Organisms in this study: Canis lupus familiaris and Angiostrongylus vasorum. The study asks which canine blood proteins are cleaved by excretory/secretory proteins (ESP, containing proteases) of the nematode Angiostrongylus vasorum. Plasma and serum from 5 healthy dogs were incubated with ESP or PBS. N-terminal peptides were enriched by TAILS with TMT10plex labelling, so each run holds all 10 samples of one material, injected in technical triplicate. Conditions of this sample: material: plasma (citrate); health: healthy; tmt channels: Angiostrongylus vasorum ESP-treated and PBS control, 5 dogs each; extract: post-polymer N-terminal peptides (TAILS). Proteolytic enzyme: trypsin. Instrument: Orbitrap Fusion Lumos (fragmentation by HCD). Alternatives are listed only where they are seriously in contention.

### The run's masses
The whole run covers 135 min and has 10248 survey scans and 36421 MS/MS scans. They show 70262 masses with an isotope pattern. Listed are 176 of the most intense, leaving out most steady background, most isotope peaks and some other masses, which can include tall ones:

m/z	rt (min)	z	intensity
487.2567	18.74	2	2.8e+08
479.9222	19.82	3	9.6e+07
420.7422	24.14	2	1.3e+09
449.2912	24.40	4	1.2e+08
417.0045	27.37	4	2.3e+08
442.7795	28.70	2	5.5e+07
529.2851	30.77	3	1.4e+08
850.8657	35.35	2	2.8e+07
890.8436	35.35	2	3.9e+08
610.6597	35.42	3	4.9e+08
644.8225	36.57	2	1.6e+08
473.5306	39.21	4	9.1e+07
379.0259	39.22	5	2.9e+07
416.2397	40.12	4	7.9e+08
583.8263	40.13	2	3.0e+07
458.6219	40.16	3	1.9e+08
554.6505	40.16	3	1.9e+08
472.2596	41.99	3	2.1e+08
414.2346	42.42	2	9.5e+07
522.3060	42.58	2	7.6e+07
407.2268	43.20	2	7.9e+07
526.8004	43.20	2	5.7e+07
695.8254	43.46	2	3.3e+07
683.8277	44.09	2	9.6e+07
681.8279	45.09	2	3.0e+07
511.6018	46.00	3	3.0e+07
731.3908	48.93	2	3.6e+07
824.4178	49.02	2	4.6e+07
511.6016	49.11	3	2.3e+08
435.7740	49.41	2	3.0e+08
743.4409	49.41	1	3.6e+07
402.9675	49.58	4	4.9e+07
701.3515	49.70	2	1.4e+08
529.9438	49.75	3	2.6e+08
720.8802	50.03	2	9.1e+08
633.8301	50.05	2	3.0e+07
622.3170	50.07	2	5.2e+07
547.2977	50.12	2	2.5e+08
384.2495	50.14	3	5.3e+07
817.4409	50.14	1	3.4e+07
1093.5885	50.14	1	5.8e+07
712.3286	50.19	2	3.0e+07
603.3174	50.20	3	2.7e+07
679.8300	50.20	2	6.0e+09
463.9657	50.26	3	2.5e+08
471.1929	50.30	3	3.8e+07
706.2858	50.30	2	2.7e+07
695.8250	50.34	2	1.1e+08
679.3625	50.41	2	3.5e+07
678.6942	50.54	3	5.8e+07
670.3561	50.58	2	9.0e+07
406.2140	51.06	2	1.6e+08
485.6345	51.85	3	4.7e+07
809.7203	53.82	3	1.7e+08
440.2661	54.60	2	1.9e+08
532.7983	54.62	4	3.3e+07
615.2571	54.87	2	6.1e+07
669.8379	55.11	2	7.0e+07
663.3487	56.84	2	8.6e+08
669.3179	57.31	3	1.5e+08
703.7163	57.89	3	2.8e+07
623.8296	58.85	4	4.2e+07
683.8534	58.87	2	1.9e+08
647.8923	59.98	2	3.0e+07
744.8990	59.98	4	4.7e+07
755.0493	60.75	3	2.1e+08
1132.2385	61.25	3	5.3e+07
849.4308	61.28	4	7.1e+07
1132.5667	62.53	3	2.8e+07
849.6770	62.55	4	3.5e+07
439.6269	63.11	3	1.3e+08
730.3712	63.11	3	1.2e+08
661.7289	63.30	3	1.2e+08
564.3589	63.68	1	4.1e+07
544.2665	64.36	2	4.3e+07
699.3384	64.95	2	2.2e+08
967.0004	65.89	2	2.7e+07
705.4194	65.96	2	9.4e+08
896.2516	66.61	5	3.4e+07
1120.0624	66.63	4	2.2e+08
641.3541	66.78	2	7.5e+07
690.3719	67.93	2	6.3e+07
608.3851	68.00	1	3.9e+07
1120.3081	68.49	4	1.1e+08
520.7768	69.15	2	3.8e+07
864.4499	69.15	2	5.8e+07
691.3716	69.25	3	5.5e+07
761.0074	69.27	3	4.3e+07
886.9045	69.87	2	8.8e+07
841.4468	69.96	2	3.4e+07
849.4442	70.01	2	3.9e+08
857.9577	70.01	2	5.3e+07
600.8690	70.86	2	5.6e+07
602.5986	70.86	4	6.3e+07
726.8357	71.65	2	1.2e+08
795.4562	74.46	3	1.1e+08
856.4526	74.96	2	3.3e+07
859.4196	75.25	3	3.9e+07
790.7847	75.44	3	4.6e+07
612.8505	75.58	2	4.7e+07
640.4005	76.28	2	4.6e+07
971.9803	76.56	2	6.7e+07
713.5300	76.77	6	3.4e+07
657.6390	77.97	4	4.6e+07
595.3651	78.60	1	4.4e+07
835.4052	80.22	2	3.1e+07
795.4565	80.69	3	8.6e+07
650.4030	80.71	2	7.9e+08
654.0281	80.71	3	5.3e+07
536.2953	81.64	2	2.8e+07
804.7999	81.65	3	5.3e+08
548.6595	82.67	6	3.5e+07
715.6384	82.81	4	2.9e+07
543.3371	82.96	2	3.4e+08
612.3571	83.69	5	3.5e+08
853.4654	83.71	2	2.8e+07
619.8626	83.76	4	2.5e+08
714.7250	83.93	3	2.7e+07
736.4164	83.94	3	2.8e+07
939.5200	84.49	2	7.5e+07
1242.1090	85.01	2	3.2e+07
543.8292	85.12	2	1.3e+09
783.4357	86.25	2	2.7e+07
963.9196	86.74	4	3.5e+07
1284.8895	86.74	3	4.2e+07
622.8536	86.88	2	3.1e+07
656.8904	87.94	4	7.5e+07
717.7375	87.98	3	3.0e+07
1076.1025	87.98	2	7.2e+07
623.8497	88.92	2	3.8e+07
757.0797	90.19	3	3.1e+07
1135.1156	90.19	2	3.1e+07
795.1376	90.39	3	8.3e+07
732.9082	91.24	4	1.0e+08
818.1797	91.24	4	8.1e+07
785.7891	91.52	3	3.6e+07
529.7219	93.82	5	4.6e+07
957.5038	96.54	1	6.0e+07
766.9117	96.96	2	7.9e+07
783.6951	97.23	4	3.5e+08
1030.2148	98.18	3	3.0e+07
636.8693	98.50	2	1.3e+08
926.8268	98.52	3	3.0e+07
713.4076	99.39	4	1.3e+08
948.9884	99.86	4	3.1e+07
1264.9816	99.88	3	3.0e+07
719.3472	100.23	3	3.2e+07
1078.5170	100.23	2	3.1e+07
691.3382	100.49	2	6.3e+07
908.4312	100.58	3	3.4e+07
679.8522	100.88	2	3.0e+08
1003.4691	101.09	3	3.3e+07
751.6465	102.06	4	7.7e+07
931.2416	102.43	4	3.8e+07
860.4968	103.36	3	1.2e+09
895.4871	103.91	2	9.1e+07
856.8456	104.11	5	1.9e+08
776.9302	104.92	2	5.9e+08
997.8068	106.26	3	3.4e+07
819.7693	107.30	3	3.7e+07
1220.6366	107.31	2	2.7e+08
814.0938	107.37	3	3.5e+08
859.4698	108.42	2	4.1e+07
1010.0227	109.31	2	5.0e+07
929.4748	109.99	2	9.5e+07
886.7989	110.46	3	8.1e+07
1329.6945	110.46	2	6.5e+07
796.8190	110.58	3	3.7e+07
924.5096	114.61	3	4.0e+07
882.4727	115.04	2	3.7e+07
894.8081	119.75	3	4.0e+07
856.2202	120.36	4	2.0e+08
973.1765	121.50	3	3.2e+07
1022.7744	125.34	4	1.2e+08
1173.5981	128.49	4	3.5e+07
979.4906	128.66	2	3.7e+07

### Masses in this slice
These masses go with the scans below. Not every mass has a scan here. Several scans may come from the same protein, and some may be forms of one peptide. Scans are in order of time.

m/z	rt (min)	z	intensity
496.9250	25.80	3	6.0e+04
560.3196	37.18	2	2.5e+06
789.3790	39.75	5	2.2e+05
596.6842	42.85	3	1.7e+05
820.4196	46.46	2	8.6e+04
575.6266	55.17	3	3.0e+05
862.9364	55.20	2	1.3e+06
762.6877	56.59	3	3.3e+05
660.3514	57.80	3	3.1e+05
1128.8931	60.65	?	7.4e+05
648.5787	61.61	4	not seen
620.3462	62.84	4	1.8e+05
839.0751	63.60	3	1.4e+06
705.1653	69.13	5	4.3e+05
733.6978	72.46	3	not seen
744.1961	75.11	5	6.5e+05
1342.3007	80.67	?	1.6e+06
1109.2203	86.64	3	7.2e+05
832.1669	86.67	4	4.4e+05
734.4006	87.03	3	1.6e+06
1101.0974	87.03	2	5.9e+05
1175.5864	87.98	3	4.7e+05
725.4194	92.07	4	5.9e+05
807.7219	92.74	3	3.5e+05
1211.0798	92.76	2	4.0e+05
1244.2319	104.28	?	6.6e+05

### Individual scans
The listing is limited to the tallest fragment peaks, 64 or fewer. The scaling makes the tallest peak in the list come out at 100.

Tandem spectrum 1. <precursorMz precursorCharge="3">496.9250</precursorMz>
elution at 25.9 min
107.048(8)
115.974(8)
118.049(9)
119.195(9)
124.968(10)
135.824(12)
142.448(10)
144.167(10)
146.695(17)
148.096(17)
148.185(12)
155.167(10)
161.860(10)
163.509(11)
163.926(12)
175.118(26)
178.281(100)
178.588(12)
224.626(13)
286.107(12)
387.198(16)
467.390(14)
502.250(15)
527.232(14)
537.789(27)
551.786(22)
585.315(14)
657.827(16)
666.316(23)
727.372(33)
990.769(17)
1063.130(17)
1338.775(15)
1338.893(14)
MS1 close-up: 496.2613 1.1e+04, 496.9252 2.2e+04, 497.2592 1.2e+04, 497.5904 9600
Ions assigned:
175.118 y1
387.198 y3
502.250 b8^2+
551.786 b9^2+
657.827 b11^2+
727.372 y7
Top candidate: (tmt)-DSSSRPSGVPDR (about even)
From: Ig-like domain-containing protein (A0A8I3PZJ6, Canis lupus), if the peptide is right

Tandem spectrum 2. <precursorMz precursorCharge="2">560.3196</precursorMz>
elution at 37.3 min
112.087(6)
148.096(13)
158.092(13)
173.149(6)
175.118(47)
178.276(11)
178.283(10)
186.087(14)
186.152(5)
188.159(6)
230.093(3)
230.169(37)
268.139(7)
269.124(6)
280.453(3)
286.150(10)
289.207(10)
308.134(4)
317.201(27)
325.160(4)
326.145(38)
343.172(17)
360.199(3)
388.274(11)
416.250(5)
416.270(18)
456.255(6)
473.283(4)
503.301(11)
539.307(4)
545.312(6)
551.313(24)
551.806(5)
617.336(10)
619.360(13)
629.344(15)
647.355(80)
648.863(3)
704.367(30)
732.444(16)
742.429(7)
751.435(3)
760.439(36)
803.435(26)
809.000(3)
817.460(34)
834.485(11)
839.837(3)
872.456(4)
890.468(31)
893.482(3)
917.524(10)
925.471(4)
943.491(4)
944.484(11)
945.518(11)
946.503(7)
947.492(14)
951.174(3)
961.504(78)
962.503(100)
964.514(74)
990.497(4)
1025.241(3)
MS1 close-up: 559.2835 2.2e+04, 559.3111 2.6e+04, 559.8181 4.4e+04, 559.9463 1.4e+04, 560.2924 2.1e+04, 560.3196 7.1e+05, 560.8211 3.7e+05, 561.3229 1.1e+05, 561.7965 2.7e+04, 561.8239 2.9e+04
Ions assigned:
112.087 immonium R-17
158.092 y1-17
175.118 y1
186.087 int(GQ)
230.169 intact tag
286.150 y2-17
289.207 a1
317.201 b1
343.172 y3-17
360.199 y3
388.274 a2
416.270 b2
456.255 y4-17
473.283 y4
503.301 b3
551.313 prec-18^2+
551.806 prec-17^2+
617.336 y6
619.360 a5
629.344 b5-18
647.355 b5
704.367 y7
732.444 a6
742.429 b6-18
760.439 b6
803.435 y8
817.460 b7
917.524 a8
945.518 b8
Top candidate: (tmt)-SVSGSLGQR (almost certain)
From: Ig-like domain-containing protein (A0A8I3PZJ6, Canis lupus)

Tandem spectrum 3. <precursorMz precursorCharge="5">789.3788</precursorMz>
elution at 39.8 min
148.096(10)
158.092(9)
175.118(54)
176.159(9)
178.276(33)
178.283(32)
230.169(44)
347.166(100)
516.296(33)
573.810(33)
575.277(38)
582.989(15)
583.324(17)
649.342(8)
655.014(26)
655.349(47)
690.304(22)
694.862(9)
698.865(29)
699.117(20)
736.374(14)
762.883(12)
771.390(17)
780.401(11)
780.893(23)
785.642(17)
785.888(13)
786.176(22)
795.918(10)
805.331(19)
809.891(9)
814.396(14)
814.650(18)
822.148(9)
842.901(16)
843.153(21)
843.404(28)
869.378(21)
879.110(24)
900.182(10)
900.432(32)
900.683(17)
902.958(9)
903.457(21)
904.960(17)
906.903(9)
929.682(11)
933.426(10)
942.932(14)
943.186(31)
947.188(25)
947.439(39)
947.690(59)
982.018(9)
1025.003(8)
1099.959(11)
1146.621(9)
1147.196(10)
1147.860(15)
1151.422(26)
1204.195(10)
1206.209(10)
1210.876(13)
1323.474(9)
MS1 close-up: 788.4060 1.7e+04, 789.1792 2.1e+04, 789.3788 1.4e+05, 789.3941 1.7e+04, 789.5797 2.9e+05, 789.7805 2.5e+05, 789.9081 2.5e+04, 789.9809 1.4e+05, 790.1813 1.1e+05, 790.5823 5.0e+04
Ions assigned:
158.092 y1-17
175.118 y1
230.169 intact tag
347.166 y3
516.296 b5^2+
573.810 b6^2+
575.277 y5
582.989 b9^3+
583.324 b9^3+ M+1
655.014 b11^3+
655.349 b11^3+ M+1
690.304 y6
805.331 y7
869.378 y14^2+
982.018 b11^2+
1146.621 b6
1151.422 y10
1323.474 y12
Top candidate: (tmt)-SQK(tmt)NDDQK(tmt)DTDQDGK(tmt)GDAC(cam)DDDIDGDR (highly likely)
From: Cartilage oligomeric matrix protein (COMP, A0A8C0TII3, Canis lupus)

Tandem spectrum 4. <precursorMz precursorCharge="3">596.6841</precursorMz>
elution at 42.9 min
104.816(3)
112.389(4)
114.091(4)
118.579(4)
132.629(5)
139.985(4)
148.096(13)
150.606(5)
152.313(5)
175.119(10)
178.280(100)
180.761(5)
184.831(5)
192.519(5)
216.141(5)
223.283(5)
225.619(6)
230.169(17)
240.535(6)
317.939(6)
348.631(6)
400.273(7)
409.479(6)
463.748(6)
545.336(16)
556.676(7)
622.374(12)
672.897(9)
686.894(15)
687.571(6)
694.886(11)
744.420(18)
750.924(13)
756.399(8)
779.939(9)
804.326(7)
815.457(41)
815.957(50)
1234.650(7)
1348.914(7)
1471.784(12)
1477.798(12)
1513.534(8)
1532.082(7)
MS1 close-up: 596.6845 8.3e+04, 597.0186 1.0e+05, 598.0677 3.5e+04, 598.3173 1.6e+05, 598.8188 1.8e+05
Ions assigned:
175.119 y1
230.169 intact tag
400.273 b2
545.336 b7^2+
622.374 b9^2+
686.894 b10^2+
694.886 y11^2+
744.420 y12^2+
750.924 b11^2+
756.399 y7
Top candidate: (tmt)-AVK(tmt)SSTGPGEQLR (almost certain)
From: Cartilage oligomeric matrix protein (COMP, A0A8C0TII3, Canis lupus)

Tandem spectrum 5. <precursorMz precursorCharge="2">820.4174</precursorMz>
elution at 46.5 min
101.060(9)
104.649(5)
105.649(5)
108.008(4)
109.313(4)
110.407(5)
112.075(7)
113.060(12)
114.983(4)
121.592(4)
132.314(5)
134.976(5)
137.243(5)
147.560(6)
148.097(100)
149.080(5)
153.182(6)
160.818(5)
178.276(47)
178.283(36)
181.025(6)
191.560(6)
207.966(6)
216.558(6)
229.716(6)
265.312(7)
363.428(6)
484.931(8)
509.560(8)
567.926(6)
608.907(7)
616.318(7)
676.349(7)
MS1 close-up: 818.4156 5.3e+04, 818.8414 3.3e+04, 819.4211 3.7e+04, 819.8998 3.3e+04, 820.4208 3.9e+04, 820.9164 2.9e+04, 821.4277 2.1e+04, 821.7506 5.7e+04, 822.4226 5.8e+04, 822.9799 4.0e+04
Ions assigned: no ion series assigned
Top candidate: none found

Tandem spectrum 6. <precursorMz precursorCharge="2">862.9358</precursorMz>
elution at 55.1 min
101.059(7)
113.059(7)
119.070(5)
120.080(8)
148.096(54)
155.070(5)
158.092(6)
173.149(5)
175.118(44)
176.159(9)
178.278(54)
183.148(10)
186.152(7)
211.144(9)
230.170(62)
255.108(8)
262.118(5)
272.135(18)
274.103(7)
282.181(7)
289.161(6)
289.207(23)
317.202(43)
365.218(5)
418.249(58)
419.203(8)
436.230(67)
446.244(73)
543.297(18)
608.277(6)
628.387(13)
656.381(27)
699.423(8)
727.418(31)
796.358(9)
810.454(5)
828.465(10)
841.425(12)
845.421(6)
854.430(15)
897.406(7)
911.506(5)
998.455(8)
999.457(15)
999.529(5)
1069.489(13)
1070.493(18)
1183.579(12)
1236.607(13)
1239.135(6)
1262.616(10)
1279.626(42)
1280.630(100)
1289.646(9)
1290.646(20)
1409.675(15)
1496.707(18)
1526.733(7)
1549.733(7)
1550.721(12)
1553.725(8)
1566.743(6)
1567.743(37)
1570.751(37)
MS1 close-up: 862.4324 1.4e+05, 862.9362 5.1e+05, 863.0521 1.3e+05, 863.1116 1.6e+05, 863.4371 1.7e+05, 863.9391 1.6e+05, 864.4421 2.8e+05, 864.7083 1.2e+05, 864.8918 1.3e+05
Ions assigned:
120.080 immonium F
158.092 y1-17
175.118 y1
183.148 int(PL-28)
211.144 int(PL)
230.170 intact tag
262.118 int(FN)
272.135 y2-17
274.103 int(TGD)
282.181 int(PLA)
289.161 y2
289.207 a1
317.202 b1
418.249 a2
419.203 y3-17
436.230 y3
446.244 b2
543.297 b3
608.277 y5
628.387 a4
656.381 b4
699.423 a5
727.418 b5
796.358 y7
810.454 b6-18
828.465 b6
897.406 y8
911.506 b7-18
998.455 y9
1069.489 y10
1070.493 y10 M+1
1279.626 y12
1289.646 b11
Top candidate: (tmt)-SEPLATTSTGDFNR (almost certain)
From: Thrombospondin-4 (THBS4, A0A8C0Q5B9, Canis lupus)

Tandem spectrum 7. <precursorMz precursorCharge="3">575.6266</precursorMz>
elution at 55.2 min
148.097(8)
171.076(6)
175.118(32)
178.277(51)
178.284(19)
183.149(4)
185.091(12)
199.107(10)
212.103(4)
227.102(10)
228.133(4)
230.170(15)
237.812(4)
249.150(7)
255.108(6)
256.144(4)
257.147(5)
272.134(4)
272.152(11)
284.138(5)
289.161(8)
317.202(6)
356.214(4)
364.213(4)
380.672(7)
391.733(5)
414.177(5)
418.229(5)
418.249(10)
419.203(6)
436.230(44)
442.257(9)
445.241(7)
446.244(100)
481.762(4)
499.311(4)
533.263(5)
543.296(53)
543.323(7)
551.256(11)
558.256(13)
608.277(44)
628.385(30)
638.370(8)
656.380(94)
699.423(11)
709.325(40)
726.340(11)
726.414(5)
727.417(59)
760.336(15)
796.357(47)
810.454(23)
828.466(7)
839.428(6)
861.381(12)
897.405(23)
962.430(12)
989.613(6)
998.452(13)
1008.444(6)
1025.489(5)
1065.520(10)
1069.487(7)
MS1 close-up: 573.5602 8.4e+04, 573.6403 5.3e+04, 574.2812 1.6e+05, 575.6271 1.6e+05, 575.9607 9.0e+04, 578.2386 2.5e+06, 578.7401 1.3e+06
The same neutral mass as scan 6, in a different charge state and at about the same time. Shared peaks include scan 6's y1, y2, y3, y5, y7, y8, y9 and y10.
Ions assigned:
175.118 y1
199.107 int(EP-28)
227.102 int(EP)
230.170 intact tag
272.134 y2-17
289.161 y2
317.202 b1
418.249 a2
419.203 y3-17
436.230 y3
446.244 b2
543.296 b3
551.256 y4
608.277 y5
628.385 a4
638.370 b4-18
656.380 b4
699.423 a5
709.325 y6
727.417 b5
796.357 y7
810.454 b6-18
828.466 b6
897.405 y8
998.452 y9
1069.487 y10
Top candidate: (tmt)-SEPLATTSTGDFNR (almost certain)
From: Thrombospondin-4 (THBS4, A0A8C0Q5B9, Canis lupus)

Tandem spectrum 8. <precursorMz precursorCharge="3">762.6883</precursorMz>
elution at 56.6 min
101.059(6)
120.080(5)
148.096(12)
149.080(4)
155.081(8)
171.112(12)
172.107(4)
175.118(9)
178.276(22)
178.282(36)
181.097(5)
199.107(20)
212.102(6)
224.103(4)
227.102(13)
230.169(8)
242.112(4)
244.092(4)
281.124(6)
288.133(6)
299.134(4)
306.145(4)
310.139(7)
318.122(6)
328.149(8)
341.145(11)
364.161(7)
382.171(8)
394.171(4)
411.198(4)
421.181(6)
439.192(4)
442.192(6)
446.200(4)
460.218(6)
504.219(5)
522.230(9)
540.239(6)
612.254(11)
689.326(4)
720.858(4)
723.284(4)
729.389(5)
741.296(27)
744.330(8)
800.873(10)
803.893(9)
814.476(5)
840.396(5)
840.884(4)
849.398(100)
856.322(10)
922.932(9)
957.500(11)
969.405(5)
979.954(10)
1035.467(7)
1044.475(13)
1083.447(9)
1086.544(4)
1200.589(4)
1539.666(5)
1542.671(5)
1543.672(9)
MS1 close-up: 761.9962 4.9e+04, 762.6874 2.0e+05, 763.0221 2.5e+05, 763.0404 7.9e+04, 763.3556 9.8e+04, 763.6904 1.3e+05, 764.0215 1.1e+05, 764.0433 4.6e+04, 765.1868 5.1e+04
Ions assigned:
120.080 immonium F
171.112 a2
175.118 y1
181.097 b2-18
199.107 b2
227.102 int(PE)
230.169 intact tag
244.092 int(EN)
310.139 b3-18
318.122 y2-17
328.149 b3
341.145 int(PEN)
442.192 b4
612.254 y4
720.858 y9^2+
723.284 y5-18
729.389 int(PC(cam)K(tmt)N)
741.296 y5
800.873 y10^2+
840.396 y11-18^2+
840.884 y11-17^2+
849.398 y11^2+
856.322 y6
922.932 y12^2+
957.500 int(PC(cam)K(tmt)NLD)
969.405 y7
979.954 y13^2+
1035.467 y14-18^2+
1044.475 y14^2+
1083.447 y8
Top candidate: TPENFPC(cam)K(tmt)NLDENYC(cam)R (almost certain)
From: Plasminogen (PLG, A0A8C0N481, Canis lupus)

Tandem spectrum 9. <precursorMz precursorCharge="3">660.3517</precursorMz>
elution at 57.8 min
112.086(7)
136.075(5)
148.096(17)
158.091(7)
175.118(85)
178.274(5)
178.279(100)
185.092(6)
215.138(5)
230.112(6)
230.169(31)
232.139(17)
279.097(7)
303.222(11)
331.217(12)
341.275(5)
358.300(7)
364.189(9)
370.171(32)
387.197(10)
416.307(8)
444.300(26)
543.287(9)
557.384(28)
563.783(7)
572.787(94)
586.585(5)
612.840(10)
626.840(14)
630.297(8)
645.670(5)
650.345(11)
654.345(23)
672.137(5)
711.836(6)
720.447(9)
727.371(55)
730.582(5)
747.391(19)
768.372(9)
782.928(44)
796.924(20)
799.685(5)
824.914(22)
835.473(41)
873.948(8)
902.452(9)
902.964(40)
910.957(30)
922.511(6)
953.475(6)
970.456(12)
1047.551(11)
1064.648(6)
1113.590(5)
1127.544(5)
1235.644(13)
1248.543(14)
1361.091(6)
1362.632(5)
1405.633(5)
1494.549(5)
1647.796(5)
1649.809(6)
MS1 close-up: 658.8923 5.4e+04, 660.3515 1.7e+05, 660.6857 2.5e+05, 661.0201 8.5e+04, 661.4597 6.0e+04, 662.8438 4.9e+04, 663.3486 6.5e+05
Ions assigned:
112.086 immonium R-17
136.075 immonium Y
158.091 y1-17
175.118 y1
185.092 int(PS)
230.169 intact tag
279.097 int(YD)
303.222 a1
331.217 b1
364.189 y7^2+
370.171 y3-17
387.197 y3
416.307 a2
444.300 b2
543.287 y5
557.384 b3
563.783 y11-18^2+
572.787 y11^2+
626.840 b9^2+
630.297 y12^2+
654.345 prec-18^3+
711.836 y13^2+
720.447 b4
727.371 y7
747.391 b12^2+
768.372 y14^2+
796.924 b13^2+
824.914 y15^2+
835.473 b5
902.964 b15^2+
922.511 b6
953.475 y9-17
1127.544 y11-17
1235.644 b9-17
1405.633 y13-17
Top candidate: (tmt)-TLIYDSSSRPSGVPDR (almost certain)
From: Ig-like domain-containing protein (A0A8I3PZJ6, Canis lupus)

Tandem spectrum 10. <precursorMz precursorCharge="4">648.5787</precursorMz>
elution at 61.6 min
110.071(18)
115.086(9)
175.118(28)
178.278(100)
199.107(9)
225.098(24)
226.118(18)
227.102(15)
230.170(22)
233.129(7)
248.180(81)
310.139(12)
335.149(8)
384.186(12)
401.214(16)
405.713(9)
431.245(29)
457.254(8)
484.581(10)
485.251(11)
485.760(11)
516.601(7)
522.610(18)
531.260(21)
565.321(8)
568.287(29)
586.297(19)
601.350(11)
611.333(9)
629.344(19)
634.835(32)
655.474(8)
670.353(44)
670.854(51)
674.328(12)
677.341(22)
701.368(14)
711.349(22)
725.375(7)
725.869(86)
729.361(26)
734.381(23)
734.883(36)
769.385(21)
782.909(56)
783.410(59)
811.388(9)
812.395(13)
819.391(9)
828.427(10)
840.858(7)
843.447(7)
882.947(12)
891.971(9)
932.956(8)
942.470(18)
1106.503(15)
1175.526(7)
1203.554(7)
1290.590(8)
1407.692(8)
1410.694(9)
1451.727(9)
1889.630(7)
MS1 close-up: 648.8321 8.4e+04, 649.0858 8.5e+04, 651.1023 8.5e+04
Ions assigned:
110.071 immonium H
175.118 y1
225.098 b2
230.170 intact tag
335.149 y2
457.254 a4
485.251 b4
568.287 b5-18
586.297 b5
601.350 int(EK(tmt)N)
634.835 y8^2+
670.353 y9^2+
670.854 y9^2+ M+1
725.375 y10-18^2+
725.869 y10-17^2+
734.381 y10^2+
734.883 y10^2+ M+1
782.909 y11^2+
783.410 y11^2+ M+1
812.395 b7
Top candidate: HSIFTPETNPQAGLEK(tmt)NYC(cam)R (almost certain)
From: Plasminogen (PLG, A0A8C0N481, Canis lupus)

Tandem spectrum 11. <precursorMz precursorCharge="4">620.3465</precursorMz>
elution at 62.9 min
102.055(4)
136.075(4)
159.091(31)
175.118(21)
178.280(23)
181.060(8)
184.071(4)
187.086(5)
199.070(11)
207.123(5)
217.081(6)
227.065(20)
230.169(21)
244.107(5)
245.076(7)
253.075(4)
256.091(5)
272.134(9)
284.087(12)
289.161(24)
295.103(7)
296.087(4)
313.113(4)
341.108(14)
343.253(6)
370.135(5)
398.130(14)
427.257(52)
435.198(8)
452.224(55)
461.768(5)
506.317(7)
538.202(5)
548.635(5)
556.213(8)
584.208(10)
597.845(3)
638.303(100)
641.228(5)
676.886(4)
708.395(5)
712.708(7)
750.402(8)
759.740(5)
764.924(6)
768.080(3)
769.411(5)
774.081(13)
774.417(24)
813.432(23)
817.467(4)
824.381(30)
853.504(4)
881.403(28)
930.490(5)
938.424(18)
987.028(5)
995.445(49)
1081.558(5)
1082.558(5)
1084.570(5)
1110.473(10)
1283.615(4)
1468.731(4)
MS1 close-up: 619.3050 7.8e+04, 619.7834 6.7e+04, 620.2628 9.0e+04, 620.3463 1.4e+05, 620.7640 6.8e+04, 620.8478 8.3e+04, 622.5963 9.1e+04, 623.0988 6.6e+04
Ions assigned:
102.055 immonium E
136.075 immonium Y
175.118 y1
230.169 intact tag
343.253 b1
427.257 y5^2+
506.317 b2
548.635 y10^3+
676.886 b7^2+
712.708 y14^3+
813.432 b10^2+
817.467 b5-18
853.504 y5
930.490 y12^2+
987.028 y13^2+
Top candidate: (tmt)-IYLSEC(cam)K(tmt)TGN(deam)GK(tmt)TYR (almost certain)
From: Plasminogen (PLG, A0A8C0N481, Canis lupus)

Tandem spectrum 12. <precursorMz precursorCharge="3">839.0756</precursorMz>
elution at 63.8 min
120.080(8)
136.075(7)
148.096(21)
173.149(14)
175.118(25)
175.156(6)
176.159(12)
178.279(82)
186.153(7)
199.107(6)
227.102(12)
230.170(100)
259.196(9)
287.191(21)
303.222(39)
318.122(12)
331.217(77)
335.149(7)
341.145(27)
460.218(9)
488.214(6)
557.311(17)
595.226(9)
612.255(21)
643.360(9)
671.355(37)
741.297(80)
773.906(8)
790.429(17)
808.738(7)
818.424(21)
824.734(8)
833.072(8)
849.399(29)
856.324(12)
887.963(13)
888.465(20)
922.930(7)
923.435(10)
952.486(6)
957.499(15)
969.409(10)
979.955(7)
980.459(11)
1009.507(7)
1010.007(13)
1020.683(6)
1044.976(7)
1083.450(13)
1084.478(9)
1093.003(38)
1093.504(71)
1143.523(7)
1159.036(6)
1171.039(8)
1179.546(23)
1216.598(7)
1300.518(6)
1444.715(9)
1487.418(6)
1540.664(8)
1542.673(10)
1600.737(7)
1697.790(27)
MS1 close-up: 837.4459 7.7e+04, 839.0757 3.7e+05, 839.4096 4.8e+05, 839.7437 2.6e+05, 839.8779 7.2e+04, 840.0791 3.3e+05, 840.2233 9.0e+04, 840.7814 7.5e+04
Against scan 8, this peptide measures about 229.16 Da heavier. Recurring here: scan 8's y4, y5, y6, y7, y8, y11^2+, y12^2+ and y13^2+. Moved by the same mass: scan 8's b3 to 557.311, b4 to 671.355.
Ions assigned:
120.080 immonium F
136.075 immonium Y
175.118 y1
199.107 int(PE-28)
227.102 int(PE)
230.170 intact tag
303.222 a1
318.122 y2-17
331.217 b1
335.149 y2
341.145 int(PEN)
488.214 int(PENF)
557.311 b3
595.226 y4-17
612.255 y4
643.360 a4
671.355 b4
741.297 y5
773.906 b9^2+
790.429 a5
818.424 b5
833.072 prec-18^3+
849.399 y11^2+
856.324 y6
887.963 b11^2+
888.465 b11^2+ M+1
922.930 y12^2+
923.435 y12^2+ M+1
952.486 b12^2+
957.499 int(PC(cam)K(tmt)NLD)
969.409 y7
979.955 y13^2+
980.459 y13^2+ M+1
1009.507 b13^2+
1010.007 b13^2+ M+1
1083.450 y8
1093.003 y15^2+
1093.504 y15^2+ M+1
1600.737 y10
1697.790 y11
Top candidate: (tmt)-TPENFPC(cam)K(tmt)NLDENYC(cam)R (almost certain)
From: Plasminogen (PLG, A0A8C0N481, Canis lupus)

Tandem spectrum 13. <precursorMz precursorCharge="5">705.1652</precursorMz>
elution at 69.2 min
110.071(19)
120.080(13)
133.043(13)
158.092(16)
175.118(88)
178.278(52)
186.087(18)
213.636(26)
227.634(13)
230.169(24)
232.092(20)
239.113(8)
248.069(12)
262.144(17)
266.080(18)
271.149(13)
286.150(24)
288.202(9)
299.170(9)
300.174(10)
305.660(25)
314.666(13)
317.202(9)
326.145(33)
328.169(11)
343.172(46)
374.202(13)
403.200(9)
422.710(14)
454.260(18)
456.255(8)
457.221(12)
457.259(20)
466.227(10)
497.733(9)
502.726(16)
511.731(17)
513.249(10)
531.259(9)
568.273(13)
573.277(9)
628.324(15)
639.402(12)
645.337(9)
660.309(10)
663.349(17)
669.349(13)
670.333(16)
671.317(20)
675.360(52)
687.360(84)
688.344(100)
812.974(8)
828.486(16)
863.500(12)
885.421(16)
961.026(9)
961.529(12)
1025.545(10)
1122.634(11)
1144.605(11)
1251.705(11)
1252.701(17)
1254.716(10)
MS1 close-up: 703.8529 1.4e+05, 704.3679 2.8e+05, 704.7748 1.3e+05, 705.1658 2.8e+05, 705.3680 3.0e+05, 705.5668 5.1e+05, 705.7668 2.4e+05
Ions assigned:
110.071 immonium H
120.080 immonium F
133.043 immonium C(cam)
227.634 b2^2+
230.169 intact tag
248.069 y2-18
262.144 b3-18^2+
266.080 y2
271.149 b3^2+
305.660 b4-18^2+
314.666 b4^2+
317.202 b1
422.710 b6-18^2+
454.260 b2
502.726 b7-18^2+
511.731 b7^2+
568.273 b8^2+
628.324 b4
961.026 y14^2+
961.529 y14^2+ M+1
1025.545 y15^2+
1144.605 y17^2+
Top candidate: (tmt)-SHSSFSC(cam)LVTHEGSTVEK(tmt)K(tmt)VAPAEC(cam)S (highly likely)
From: Ig-like domain-containing protein (A0A8C0P0U2, Canis lupus)

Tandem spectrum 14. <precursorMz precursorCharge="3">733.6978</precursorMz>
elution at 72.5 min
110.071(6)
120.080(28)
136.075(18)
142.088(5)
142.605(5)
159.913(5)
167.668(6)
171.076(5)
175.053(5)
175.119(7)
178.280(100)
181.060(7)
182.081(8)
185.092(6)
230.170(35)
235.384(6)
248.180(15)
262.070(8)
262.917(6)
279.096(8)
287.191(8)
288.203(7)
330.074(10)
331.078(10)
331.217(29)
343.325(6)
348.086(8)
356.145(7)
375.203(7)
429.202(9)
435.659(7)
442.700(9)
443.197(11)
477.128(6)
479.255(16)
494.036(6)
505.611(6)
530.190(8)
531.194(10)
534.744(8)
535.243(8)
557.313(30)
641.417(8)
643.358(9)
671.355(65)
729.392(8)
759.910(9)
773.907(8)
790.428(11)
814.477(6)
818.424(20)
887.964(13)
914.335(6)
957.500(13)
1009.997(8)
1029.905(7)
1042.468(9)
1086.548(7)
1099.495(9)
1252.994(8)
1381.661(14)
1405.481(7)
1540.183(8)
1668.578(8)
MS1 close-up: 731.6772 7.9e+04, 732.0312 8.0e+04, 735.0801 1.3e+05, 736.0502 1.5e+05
Against scan 12, this peptide measures about 316.13 Da lighter. Shared peaks include that scan's b1, b3, b4, b5, b9^2+ and b11^2+. Moved by the same mass: that scan's y11 to 1381.661 (y9 here).
Ions assigned:
120.080 immonium F
136.075 immonium Y
182.081 y1
230.170 intact tag
279.096 y2-17
331.217 b1
557.313 b3
643.358 a4
671.355 b4
729.392 int(PC(cam)K(tmt)N)
773.907 b9^2+
790.428 a5
818.424 b5
887.964 b11^2+
957.500 int(PC(cam)K(tmt)NLD)
1381.661 y9
Top candidate: (tmt)-TPENFPC(cam)K(tmt)NLDENY (almost certain)
From: Plasminogen (PLG, A0A8C0N481, Canis lupus)

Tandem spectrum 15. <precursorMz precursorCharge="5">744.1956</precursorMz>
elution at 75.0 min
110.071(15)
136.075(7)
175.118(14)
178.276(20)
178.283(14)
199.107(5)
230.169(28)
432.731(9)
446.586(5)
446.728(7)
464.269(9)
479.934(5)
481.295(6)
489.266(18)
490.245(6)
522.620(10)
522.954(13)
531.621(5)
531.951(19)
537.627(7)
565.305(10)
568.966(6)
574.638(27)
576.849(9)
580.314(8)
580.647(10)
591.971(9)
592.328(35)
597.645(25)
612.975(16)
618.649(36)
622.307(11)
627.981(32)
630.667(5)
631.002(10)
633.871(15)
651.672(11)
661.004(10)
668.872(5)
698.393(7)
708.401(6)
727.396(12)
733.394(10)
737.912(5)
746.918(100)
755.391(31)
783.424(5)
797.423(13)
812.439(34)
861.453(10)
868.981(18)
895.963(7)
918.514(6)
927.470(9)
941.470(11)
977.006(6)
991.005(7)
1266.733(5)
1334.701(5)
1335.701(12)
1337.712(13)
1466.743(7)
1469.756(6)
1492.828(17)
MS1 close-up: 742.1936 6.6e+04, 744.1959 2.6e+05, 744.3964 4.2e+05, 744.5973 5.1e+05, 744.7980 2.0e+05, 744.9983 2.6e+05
Ions assigned:
110.071 immonium H
136.075 immonium Y
175.118 y1
230.169 intact tag
446.728 b5^2+
464.269 b2
489.266 b8^3+
490.245 b6^2+
531.951 b9^3+
574.638 b10^3+
576.849 y8^2+
592.328 b3
627.981 b11^3+
633.871 y9^2+
661.004 b12^3+
668.872 b7^2+
698.393 y10^2+
708.401 y6
727.396 a4
733.394 b8^2+
737.912 y11-18^2+
746.918 y11^2+
755.391 b4
797.423 b9^2+
812.439 y12^2+
861.453 b10^2+
868.981 y13^2+
918.514 y14^2+
941.470 b11^2+
991.005 b12^2+
1266.733 y9
1492.828 y11
Top candidate: (tmt)-SFQYHSK(tmt)EQQC(cam)VIMPENSK(tmt)SSIVFR (almost certain)
From: Plasminogen (PLG, A0A8C0N481, Canis lupus)

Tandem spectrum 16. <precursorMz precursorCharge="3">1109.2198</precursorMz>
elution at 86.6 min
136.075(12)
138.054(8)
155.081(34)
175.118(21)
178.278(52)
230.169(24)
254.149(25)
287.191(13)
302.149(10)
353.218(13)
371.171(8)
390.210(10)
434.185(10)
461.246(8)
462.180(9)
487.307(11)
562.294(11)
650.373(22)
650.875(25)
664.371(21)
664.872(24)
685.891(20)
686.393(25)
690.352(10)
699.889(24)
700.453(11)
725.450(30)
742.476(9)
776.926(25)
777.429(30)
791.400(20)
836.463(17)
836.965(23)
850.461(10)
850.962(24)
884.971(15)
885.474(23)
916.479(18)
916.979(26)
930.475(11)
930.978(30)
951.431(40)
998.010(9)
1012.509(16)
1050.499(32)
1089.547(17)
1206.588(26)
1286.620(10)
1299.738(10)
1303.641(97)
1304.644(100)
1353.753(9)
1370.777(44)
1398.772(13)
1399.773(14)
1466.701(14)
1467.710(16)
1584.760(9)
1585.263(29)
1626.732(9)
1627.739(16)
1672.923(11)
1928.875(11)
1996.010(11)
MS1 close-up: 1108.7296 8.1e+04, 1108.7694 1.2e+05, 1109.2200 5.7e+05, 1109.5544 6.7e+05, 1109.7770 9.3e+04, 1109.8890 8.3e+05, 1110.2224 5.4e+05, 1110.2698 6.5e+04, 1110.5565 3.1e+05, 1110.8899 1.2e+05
Ions assigned:
136.075 immonium Y
175.118 y1
230.169 intact tag
254.149 int(PGV)
287.191 b1
302.149 int(PGF)
353.218 int(PGVV)
390.210 y4
461.246 y5
462.180 int(PGFC(cam))
487.307 b3
562.294 y6
664.371 b10^2+
664.872 b10^2+ M+1
690.352 y7
699.889 b11^2+
725.450 b5-17
742.476 b5
776.926 b13^2+
777.429 b13^2+ M+1
791.400 y8
850.461 b14^2+
930.475 b15^2+
951.431 y9
1050.499 y10
1206.588 y12
1286.620 y13-17
1303.641 y13
1304.644 y13 M+1
1370.777 a11
1398.772 b11
1399.773 b11 M+1
1466.701 y14
1467.710 y14 M+1
1626.732 y15
1627.739 y15 M+1
Top candidate: (tmt)-GLSVRPLSQC(cam)APGFC(cam)YPGVVC(cam)TQTASGAR (almost certain)
From: Cartilage oligomeric matrix protein (COMP, A0A8C0TII3, Canis lupus)

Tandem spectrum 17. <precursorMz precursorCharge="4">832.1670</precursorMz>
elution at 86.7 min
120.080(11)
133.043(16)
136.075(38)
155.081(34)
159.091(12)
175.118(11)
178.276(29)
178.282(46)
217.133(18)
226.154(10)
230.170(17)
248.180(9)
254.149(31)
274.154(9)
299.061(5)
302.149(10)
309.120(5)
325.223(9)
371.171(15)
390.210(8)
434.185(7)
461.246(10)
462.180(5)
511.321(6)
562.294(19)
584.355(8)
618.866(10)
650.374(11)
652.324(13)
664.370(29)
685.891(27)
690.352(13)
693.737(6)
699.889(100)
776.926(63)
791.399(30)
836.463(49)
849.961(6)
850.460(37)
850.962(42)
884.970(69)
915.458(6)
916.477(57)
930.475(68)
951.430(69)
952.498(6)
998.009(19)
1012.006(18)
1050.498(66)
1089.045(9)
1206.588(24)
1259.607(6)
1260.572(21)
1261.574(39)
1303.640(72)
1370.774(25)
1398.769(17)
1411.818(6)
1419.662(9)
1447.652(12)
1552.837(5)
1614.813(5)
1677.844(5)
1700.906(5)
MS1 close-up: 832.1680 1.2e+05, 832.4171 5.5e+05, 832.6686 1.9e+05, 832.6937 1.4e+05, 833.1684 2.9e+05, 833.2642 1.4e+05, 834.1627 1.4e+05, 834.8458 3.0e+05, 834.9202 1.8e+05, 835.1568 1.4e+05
Same neutral mass as scan 16, in a different charge state and at about the same time. The peaks in common include that scan's y5, y6, y7, y8, y9, y10, y12 and y13.
Ions assigned:
120.080 immonium F
133.043 immonium C(cam)
136.075 immonium Y
155.081 int(PG)
175.118 y1
230.170 intact tag
254.149 int(PGV)
302.149 int(PGF)
390.210 y4
461.246 y5
462.180 int(PGFC(cam))
511.321 b8-18^2+
562.294 y6
584.355 b9^2+
652.324 y13^2+
664.370 b10^2+
690.352 y7
699.889 b11^2+
776.926 b13^2+
791.399 y8
850.460 b14^2+
850.962 b14^2+ M+1
930.475 b15^2+
951.430 y9
1012.006 b16^2+
1050.498 y10
1089.045 b18^2+
1206.588 y12
1259.607 b21-17^2+
1303.640 y13
1370.774 a11
1398.769 b11
1552.837 b13
Top candidate: (tmt)-GLSVRPLSQC(cam)APGFC(cam)YPGVVC(cam)TQTASGAR (almost certain)
From: Cartilage oligomeric matrix protein (COMP, A0A8C0TII3, Canis lupus)

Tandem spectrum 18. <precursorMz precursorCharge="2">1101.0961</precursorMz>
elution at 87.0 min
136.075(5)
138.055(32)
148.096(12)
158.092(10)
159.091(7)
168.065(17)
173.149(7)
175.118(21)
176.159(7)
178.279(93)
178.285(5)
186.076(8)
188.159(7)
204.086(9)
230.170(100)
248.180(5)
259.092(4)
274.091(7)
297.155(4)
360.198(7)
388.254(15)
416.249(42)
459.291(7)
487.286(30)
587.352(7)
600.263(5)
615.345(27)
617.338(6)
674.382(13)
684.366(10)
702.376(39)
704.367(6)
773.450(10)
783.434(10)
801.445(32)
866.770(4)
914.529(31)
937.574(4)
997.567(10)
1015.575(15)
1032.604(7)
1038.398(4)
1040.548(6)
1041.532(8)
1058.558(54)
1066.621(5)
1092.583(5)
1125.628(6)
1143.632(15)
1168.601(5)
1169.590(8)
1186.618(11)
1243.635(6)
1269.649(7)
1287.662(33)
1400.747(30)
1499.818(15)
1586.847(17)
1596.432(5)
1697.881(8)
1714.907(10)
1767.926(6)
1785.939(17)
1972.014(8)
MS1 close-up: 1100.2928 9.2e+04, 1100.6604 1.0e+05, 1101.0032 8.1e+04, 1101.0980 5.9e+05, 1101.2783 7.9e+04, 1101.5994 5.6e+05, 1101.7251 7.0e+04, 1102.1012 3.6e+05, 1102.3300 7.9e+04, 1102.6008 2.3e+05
Against scan 2, the neutral mass is about 1081.55 Da heavier. Shared peaks include that scan's y1, y3, y6 and y7.
Ions assigned:
158.092 y1-17
159.091 immonium W
175.118 y1
230.170 intact tag
297.155 int(QPA)
360.198 y3
388.254 a1
416.249 b1
459.291 a2
487.286 b2
587.352 a3
615.345 b3
617.338 y6
674.382 a4
684.366 b4-18
702.376 b4
704.367 y7
773.450 a5
783.434 b5-18
801.445 b5
914.529 b6
997.567 b7-18
1015.575 b7
1040.548 y11-18
1041.532 y11-17
1058.558 y11
1092.583 prec-17^2+
1125.628 b8-18
1143.632 b8
1168.601 y12-18
1169.590 y12-17
1186.618 y12
1269.649 y13-18
1287.662 y13
1400.747 y14
1499.818 y15
1586.847 y16
1697.881 y17-17
1714.907 y17
1767.926 y18-18
1785.939 y18
Top candidate: (tmt)-WAQSVLTQPASVSGSLGQR (almost certain)
From: Ig-like domain-containing protein (A0A8I3PZJ6, Canis lupus)

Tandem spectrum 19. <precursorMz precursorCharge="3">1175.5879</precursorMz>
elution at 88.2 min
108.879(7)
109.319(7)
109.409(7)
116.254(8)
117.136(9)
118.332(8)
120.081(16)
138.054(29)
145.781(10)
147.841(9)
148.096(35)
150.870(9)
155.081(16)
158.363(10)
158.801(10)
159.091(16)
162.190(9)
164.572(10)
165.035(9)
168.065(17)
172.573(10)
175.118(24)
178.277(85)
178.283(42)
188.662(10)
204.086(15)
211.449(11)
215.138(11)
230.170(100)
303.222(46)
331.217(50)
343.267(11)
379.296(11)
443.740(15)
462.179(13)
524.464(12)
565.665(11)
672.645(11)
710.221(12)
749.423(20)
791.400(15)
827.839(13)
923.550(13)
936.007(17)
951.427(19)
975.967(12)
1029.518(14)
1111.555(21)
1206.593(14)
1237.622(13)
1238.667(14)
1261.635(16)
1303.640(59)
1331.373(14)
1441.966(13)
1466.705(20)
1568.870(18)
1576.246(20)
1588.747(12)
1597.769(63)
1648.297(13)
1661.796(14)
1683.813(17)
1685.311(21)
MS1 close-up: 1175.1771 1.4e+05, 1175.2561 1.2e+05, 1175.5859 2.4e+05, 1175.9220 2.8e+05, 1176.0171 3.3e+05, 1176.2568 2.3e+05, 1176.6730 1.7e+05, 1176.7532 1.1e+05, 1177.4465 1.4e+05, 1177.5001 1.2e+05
Ions assigned:
120.081 immonium F
175.118 y1
230.170 intact tag
303.222 a1
331.217 b1
462.179 int(PGFC(cam))
791.400 y8
923.550 b7-17
951.427 y9
1029.518 b17^2+
1206.593 y12
1237.622 b21^2+
1303.640 y13
1466.705 y14
1588.747 y30-17^2+
Top candidate: (tmt)-TPGLSVRPLSQC(cam)APGFC(cam)YPGVVC(cam)TQTASGAR picked at isotope +1 (highly likely)
From: Cartilage oligomeric matrix protein (COMP, A0A8C0TII3, Canis lupus)

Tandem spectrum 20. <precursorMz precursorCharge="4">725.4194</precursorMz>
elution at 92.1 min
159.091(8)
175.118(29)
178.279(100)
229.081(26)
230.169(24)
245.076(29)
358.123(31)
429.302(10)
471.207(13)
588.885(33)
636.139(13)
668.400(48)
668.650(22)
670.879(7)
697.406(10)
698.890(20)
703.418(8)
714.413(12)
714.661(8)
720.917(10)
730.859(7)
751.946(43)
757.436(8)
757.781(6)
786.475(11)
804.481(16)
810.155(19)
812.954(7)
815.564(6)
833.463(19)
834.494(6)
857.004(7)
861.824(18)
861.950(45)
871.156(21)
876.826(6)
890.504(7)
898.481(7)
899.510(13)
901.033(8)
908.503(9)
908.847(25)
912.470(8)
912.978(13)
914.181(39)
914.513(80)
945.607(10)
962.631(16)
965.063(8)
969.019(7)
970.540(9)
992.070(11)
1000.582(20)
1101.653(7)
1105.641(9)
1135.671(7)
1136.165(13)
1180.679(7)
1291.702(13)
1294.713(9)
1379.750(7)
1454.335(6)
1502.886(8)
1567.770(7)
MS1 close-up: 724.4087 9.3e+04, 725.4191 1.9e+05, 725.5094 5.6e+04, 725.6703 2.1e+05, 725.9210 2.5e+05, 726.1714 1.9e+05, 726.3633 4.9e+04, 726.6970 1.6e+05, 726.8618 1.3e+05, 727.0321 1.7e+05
Ions assigned:
175.118 y1
229.081 b2
230.169 intact tag
245.076 int(DE)
358.123 b3
429.302 int(AK(tmt))
471.207 b4
588.885 y8^2+
636.139 y20^4+
668.400 y21^4+
668.650 y21^4+ M+1
698.890 b11^2+
703.418 y11^2+
720.917 prec-18^4+
751.946 y12^2+
786.475 y18^3+
810.155 y19^3+
815.564 y5
833.463 b20^3+
857.004 y14-17^2+
861.950 b15^2+
871.156 b21^3+
901.033 y15^2+
908.847 b22^3+
912.470 b16^2+
912.978 b16^2+ M+1
945.607 y6-17
962.631 y6
965.063 y16^2+
969.019 b17^2+
970.540 b7
992.070 y17-17^2+
1000.582 y17^2+
1379.750 b11-17
1502.886 y12
Top candidate: (ac)-ADEIAK(tmt)AQAARPGGDTIFGK(tmt)IIR (almost certain)
From: HIT domain-containing protein (A0A8C0S6Q6, Canis lupus)

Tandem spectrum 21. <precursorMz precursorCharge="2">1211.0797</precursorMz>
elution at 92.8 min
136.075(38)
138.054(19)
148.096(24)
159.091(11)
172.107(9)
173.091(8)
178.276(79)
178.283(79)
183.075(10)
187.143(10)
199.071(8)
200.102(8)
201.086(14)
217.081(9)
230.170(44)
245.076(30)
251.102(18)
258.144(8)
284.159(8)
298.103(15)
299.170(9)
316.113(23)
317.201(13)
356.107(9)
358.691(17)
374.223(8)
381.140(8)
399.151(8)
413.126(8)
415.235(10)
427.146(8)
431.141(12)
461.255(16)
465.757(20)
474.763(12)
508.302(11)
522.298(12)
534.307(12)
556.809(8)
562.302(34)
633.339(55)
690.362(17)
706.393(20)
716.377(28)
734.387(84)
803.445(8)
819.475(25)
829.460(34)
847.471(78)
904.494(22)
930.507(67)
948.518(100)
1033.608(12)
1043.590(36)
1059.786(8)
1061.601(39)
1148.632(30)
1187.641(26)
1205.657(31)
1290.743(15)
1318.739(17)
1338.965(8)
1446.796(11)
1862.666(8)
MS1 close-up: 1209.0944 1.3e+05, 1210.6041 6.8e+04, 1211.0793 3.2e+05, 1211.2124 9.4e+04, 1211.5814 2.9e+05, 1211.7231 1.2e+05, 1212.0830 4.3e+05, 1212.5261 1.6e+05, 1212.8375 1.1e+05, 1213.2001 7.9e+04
Ions assigned:
136.075 immonium Y
172.107 int(QA-28)
173.091 int(TA)
183.075 int(AE-18)
200.102 int(QA)
201.086 int(AE)
217.081 int(ED-28)
230.170 intact tag
245.076 int(ED)
258.144 int(ISG)
298.103 int(AED-18)
299.170 int(GLQ)
316.113 int(AED)
317.201 b1
374.223 b2
431.141 int(DEAD)
461.255 b3
534.307 a4
562.302 b4
633.339 b5
706.393 a6
716.377 b6-18
734.387 b6
819.475 a7
829.460 b7-18
847.471 b7
930.507 b8-18
948.518 b8
1033.608 a9
1043.590 b9-18
1061.601 b9
1148.632 b10
1187.641 b11-18
1205.657 b11
1290.743 a12
1318.739 b12
1446.796 b13
Top candidate: (tmt)-SGSTATLTISGLQAEDEADYY (about even) or (tmt)-SGSTATLTISGIQAEDEADYY (about even)
The I/L forms fit the peaks equally well.
From: Ig-like domain-containing protein (A0A8I3PZJ6, Canis lupus)

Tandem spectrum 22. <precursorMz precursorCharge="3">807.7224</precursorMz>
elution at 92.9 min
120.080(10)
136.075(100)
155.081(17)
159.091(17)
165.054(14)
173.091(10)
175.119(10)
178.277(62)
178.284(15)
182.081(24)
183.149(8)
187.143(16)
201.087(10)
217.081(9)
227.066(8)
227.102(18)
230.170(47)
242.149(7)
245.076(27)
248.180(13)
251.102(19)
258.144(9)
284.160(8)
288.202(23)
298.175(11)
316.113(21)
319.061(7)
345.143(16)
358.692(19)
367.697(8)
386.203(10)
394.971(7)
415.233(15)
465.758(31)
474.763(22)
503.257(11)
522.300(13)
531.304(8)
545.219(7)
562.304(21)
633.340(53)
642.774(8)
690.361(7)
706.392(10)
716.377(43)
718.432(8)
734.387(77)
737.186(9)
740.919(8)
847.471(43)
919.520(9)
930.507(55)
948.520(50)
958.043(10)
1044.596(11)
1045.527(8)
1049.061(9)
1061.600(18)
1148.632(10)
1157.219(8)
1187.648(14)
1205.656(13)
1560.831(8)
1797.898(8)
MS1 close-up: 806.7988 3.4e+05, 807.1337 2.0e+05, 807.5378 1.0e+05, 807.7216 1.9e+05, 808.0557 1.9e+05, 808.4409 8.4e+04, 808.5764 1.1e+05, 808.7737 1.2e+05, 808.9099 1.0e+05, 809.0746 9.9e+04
Ions assigned:
136.075 immonium Y
155.081 int(TA-18)
173.091 int(TA)
182.081 y1
201.087 int(AE)
217.081 int(ED-28)
227.066 int(ED-18)
230.170 intact tag
242.149 int(LQ)
245.076 int(ED)
258.144 int(ISG)
316.113 int(AED)
345.143 y2
386.203 int(SGLQ)
562.304 b4
633.340 b5
706.392 a6
716.377 b6-18
734.387 b6
847.471 b7
930.507 b8-18
948.520 b8
1061.600 b9
1148.632 b10
1187.648 b11-18
1205.656 b11
Top candidate: (tmt)-SGSTATLTISGLQAEDEADYY (about even) or (tmt)-SGSTATLTISGIQAEDEADYY (about even)
The I/L forms fit the peaks equally well.
From: Ig-like domain-containing protein (A0A8I3PZJ6, Canis lupus)

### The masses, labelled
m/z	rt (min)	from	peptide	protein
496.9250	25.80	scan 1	(tmt)-DSSSRPSGVPDR (uncertain)	Ig-like domain-containing protein (A0A8I3PZJ6), if the peptide is right
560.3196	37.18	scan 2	(tmt)-SVSGSLGQR	Ig-like domain-containing protein (A0A8I3PZJ6)
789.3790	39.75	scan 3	(tmt)-SQK(tmt)NDDQK(tmt)DTDQDGK(tmt)GDAC(cam)DDDIDGDR	COMP
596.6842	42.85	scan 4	(tmt)-AVK(tmt)SSTGPGEQLR	COMP
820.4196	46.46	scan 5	unknown	-
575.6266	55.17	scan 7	(tmt)-SEPLATTSTGDFNR	THBS4
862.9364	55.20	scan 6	(tmt)-SEPLATTSTGDFNR	THBS4
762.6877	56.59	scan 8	TPENFPC(cam)K(tmt)NLDENYC(cam)R	PLG
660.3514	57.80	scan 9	(tmt)-TLIYDSSSRPSGVPDR	Ig-like domain-containing protein (A0A8I3PZJ6)
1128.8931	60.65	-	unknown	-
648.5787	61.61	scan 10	HSIFTPETNPQAGLEK(tmt)NYC(cam)R	PLG
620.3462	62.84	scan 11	(tmt)-IYLSEC(cam)K(tmt)TGN(deam)GK(tmt)TYR	PLG
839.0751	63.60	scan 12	(tmt)-TPENFPC(cam)K(tmt)NLDENYC(cam)R	PLG
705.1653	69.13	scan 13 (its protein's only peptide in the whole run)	(tmt)-SHSSFSC(cam)LVTHEGSTVEK(tmt)K(tmt)VAPAEC(cam)S	Ig-like domain-containing protein (A0A8C0P0U2) (rests on one peptide)
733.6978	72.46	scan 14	(tmt)-TPENFPC(cam)K(tmt)NLDENY	PLG
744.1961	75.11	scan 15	(tmt)-SFQYHSK(tmt)EQQC(cam)VIMPENSK(tmt)SSIVFR	PLG
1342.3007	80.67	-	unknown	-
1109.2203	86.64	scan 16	(tmt)-GLSVRPLSQC(cam)APGFC(cam)YPGVVC(cam)TQTASGAR	COMP
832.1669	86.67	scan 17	(tmt)-GLSVRPLSQC(cam)APGFC(cam)YPGVVC(cam)TQTASGAR	COMP
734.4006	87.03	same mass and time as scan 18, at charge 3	(tmt)-WAQSVLTQPASVSGSLGQR	Ig-like domain-containing protein (A0A8I3PZJ6)
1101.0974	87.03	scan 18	(tmt)-WAQSVLTQPASVSGSLGQR	Ig-like domain-containing protein (A0A8I3PZJ6)
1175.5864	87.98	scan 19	(tmt)-TPGLSVRPLSQC(cam)APGFC(cam)YPGVVC(cam)TQTASGAR picked at isotope +1	COMP
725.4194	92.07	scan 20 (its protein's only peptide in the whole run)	(ac)-ADEIAK(tmt)AQAARPGGDTIFGK(tmt)IIR	HIT domain-containing protein (A0A8C0S6Q6) (rests on one peptide)
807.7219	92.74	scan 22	(tmt)-SGSTATLTISGLQAEDEADYY (I or L uncertain)	Ig-like domain-containing protein (A0A8I3PZJ6)
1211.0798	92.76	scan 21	(tmt)-SGSTATLTISGLQAEDEADYY (I or L uncertain)	Ig-like domain-containing protein (A0A8I3PZJ6)
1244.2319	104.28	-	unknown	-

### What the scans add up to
- Scans 2, 9, 18, 21 and 22: 4 peptides of Ig-like domain-containing protein (A0A8I3PZJ6, Canis lupus). These scans cover residues 18-36, 66-81 and 87-107 of its 137 residues. Scan 1 may belong here too.
- Scans 3, 4, 16, 17 and 19: 4 peptides of Cartilage oligomeric matrix protein (COMP, A0A8C0TII3, Canis lupus). These scans cover residues 79-109, 352-378 and 638-650 of its 850 residues.
- Scans 8, 10, 11, 12, 14 and 15: 5 peptides of Plasminogen (PLG, A0A8C0N481, Canis lupus). These scans cover residues 63-87, 98-112, 310-325 and 515-534 of its 812 residues.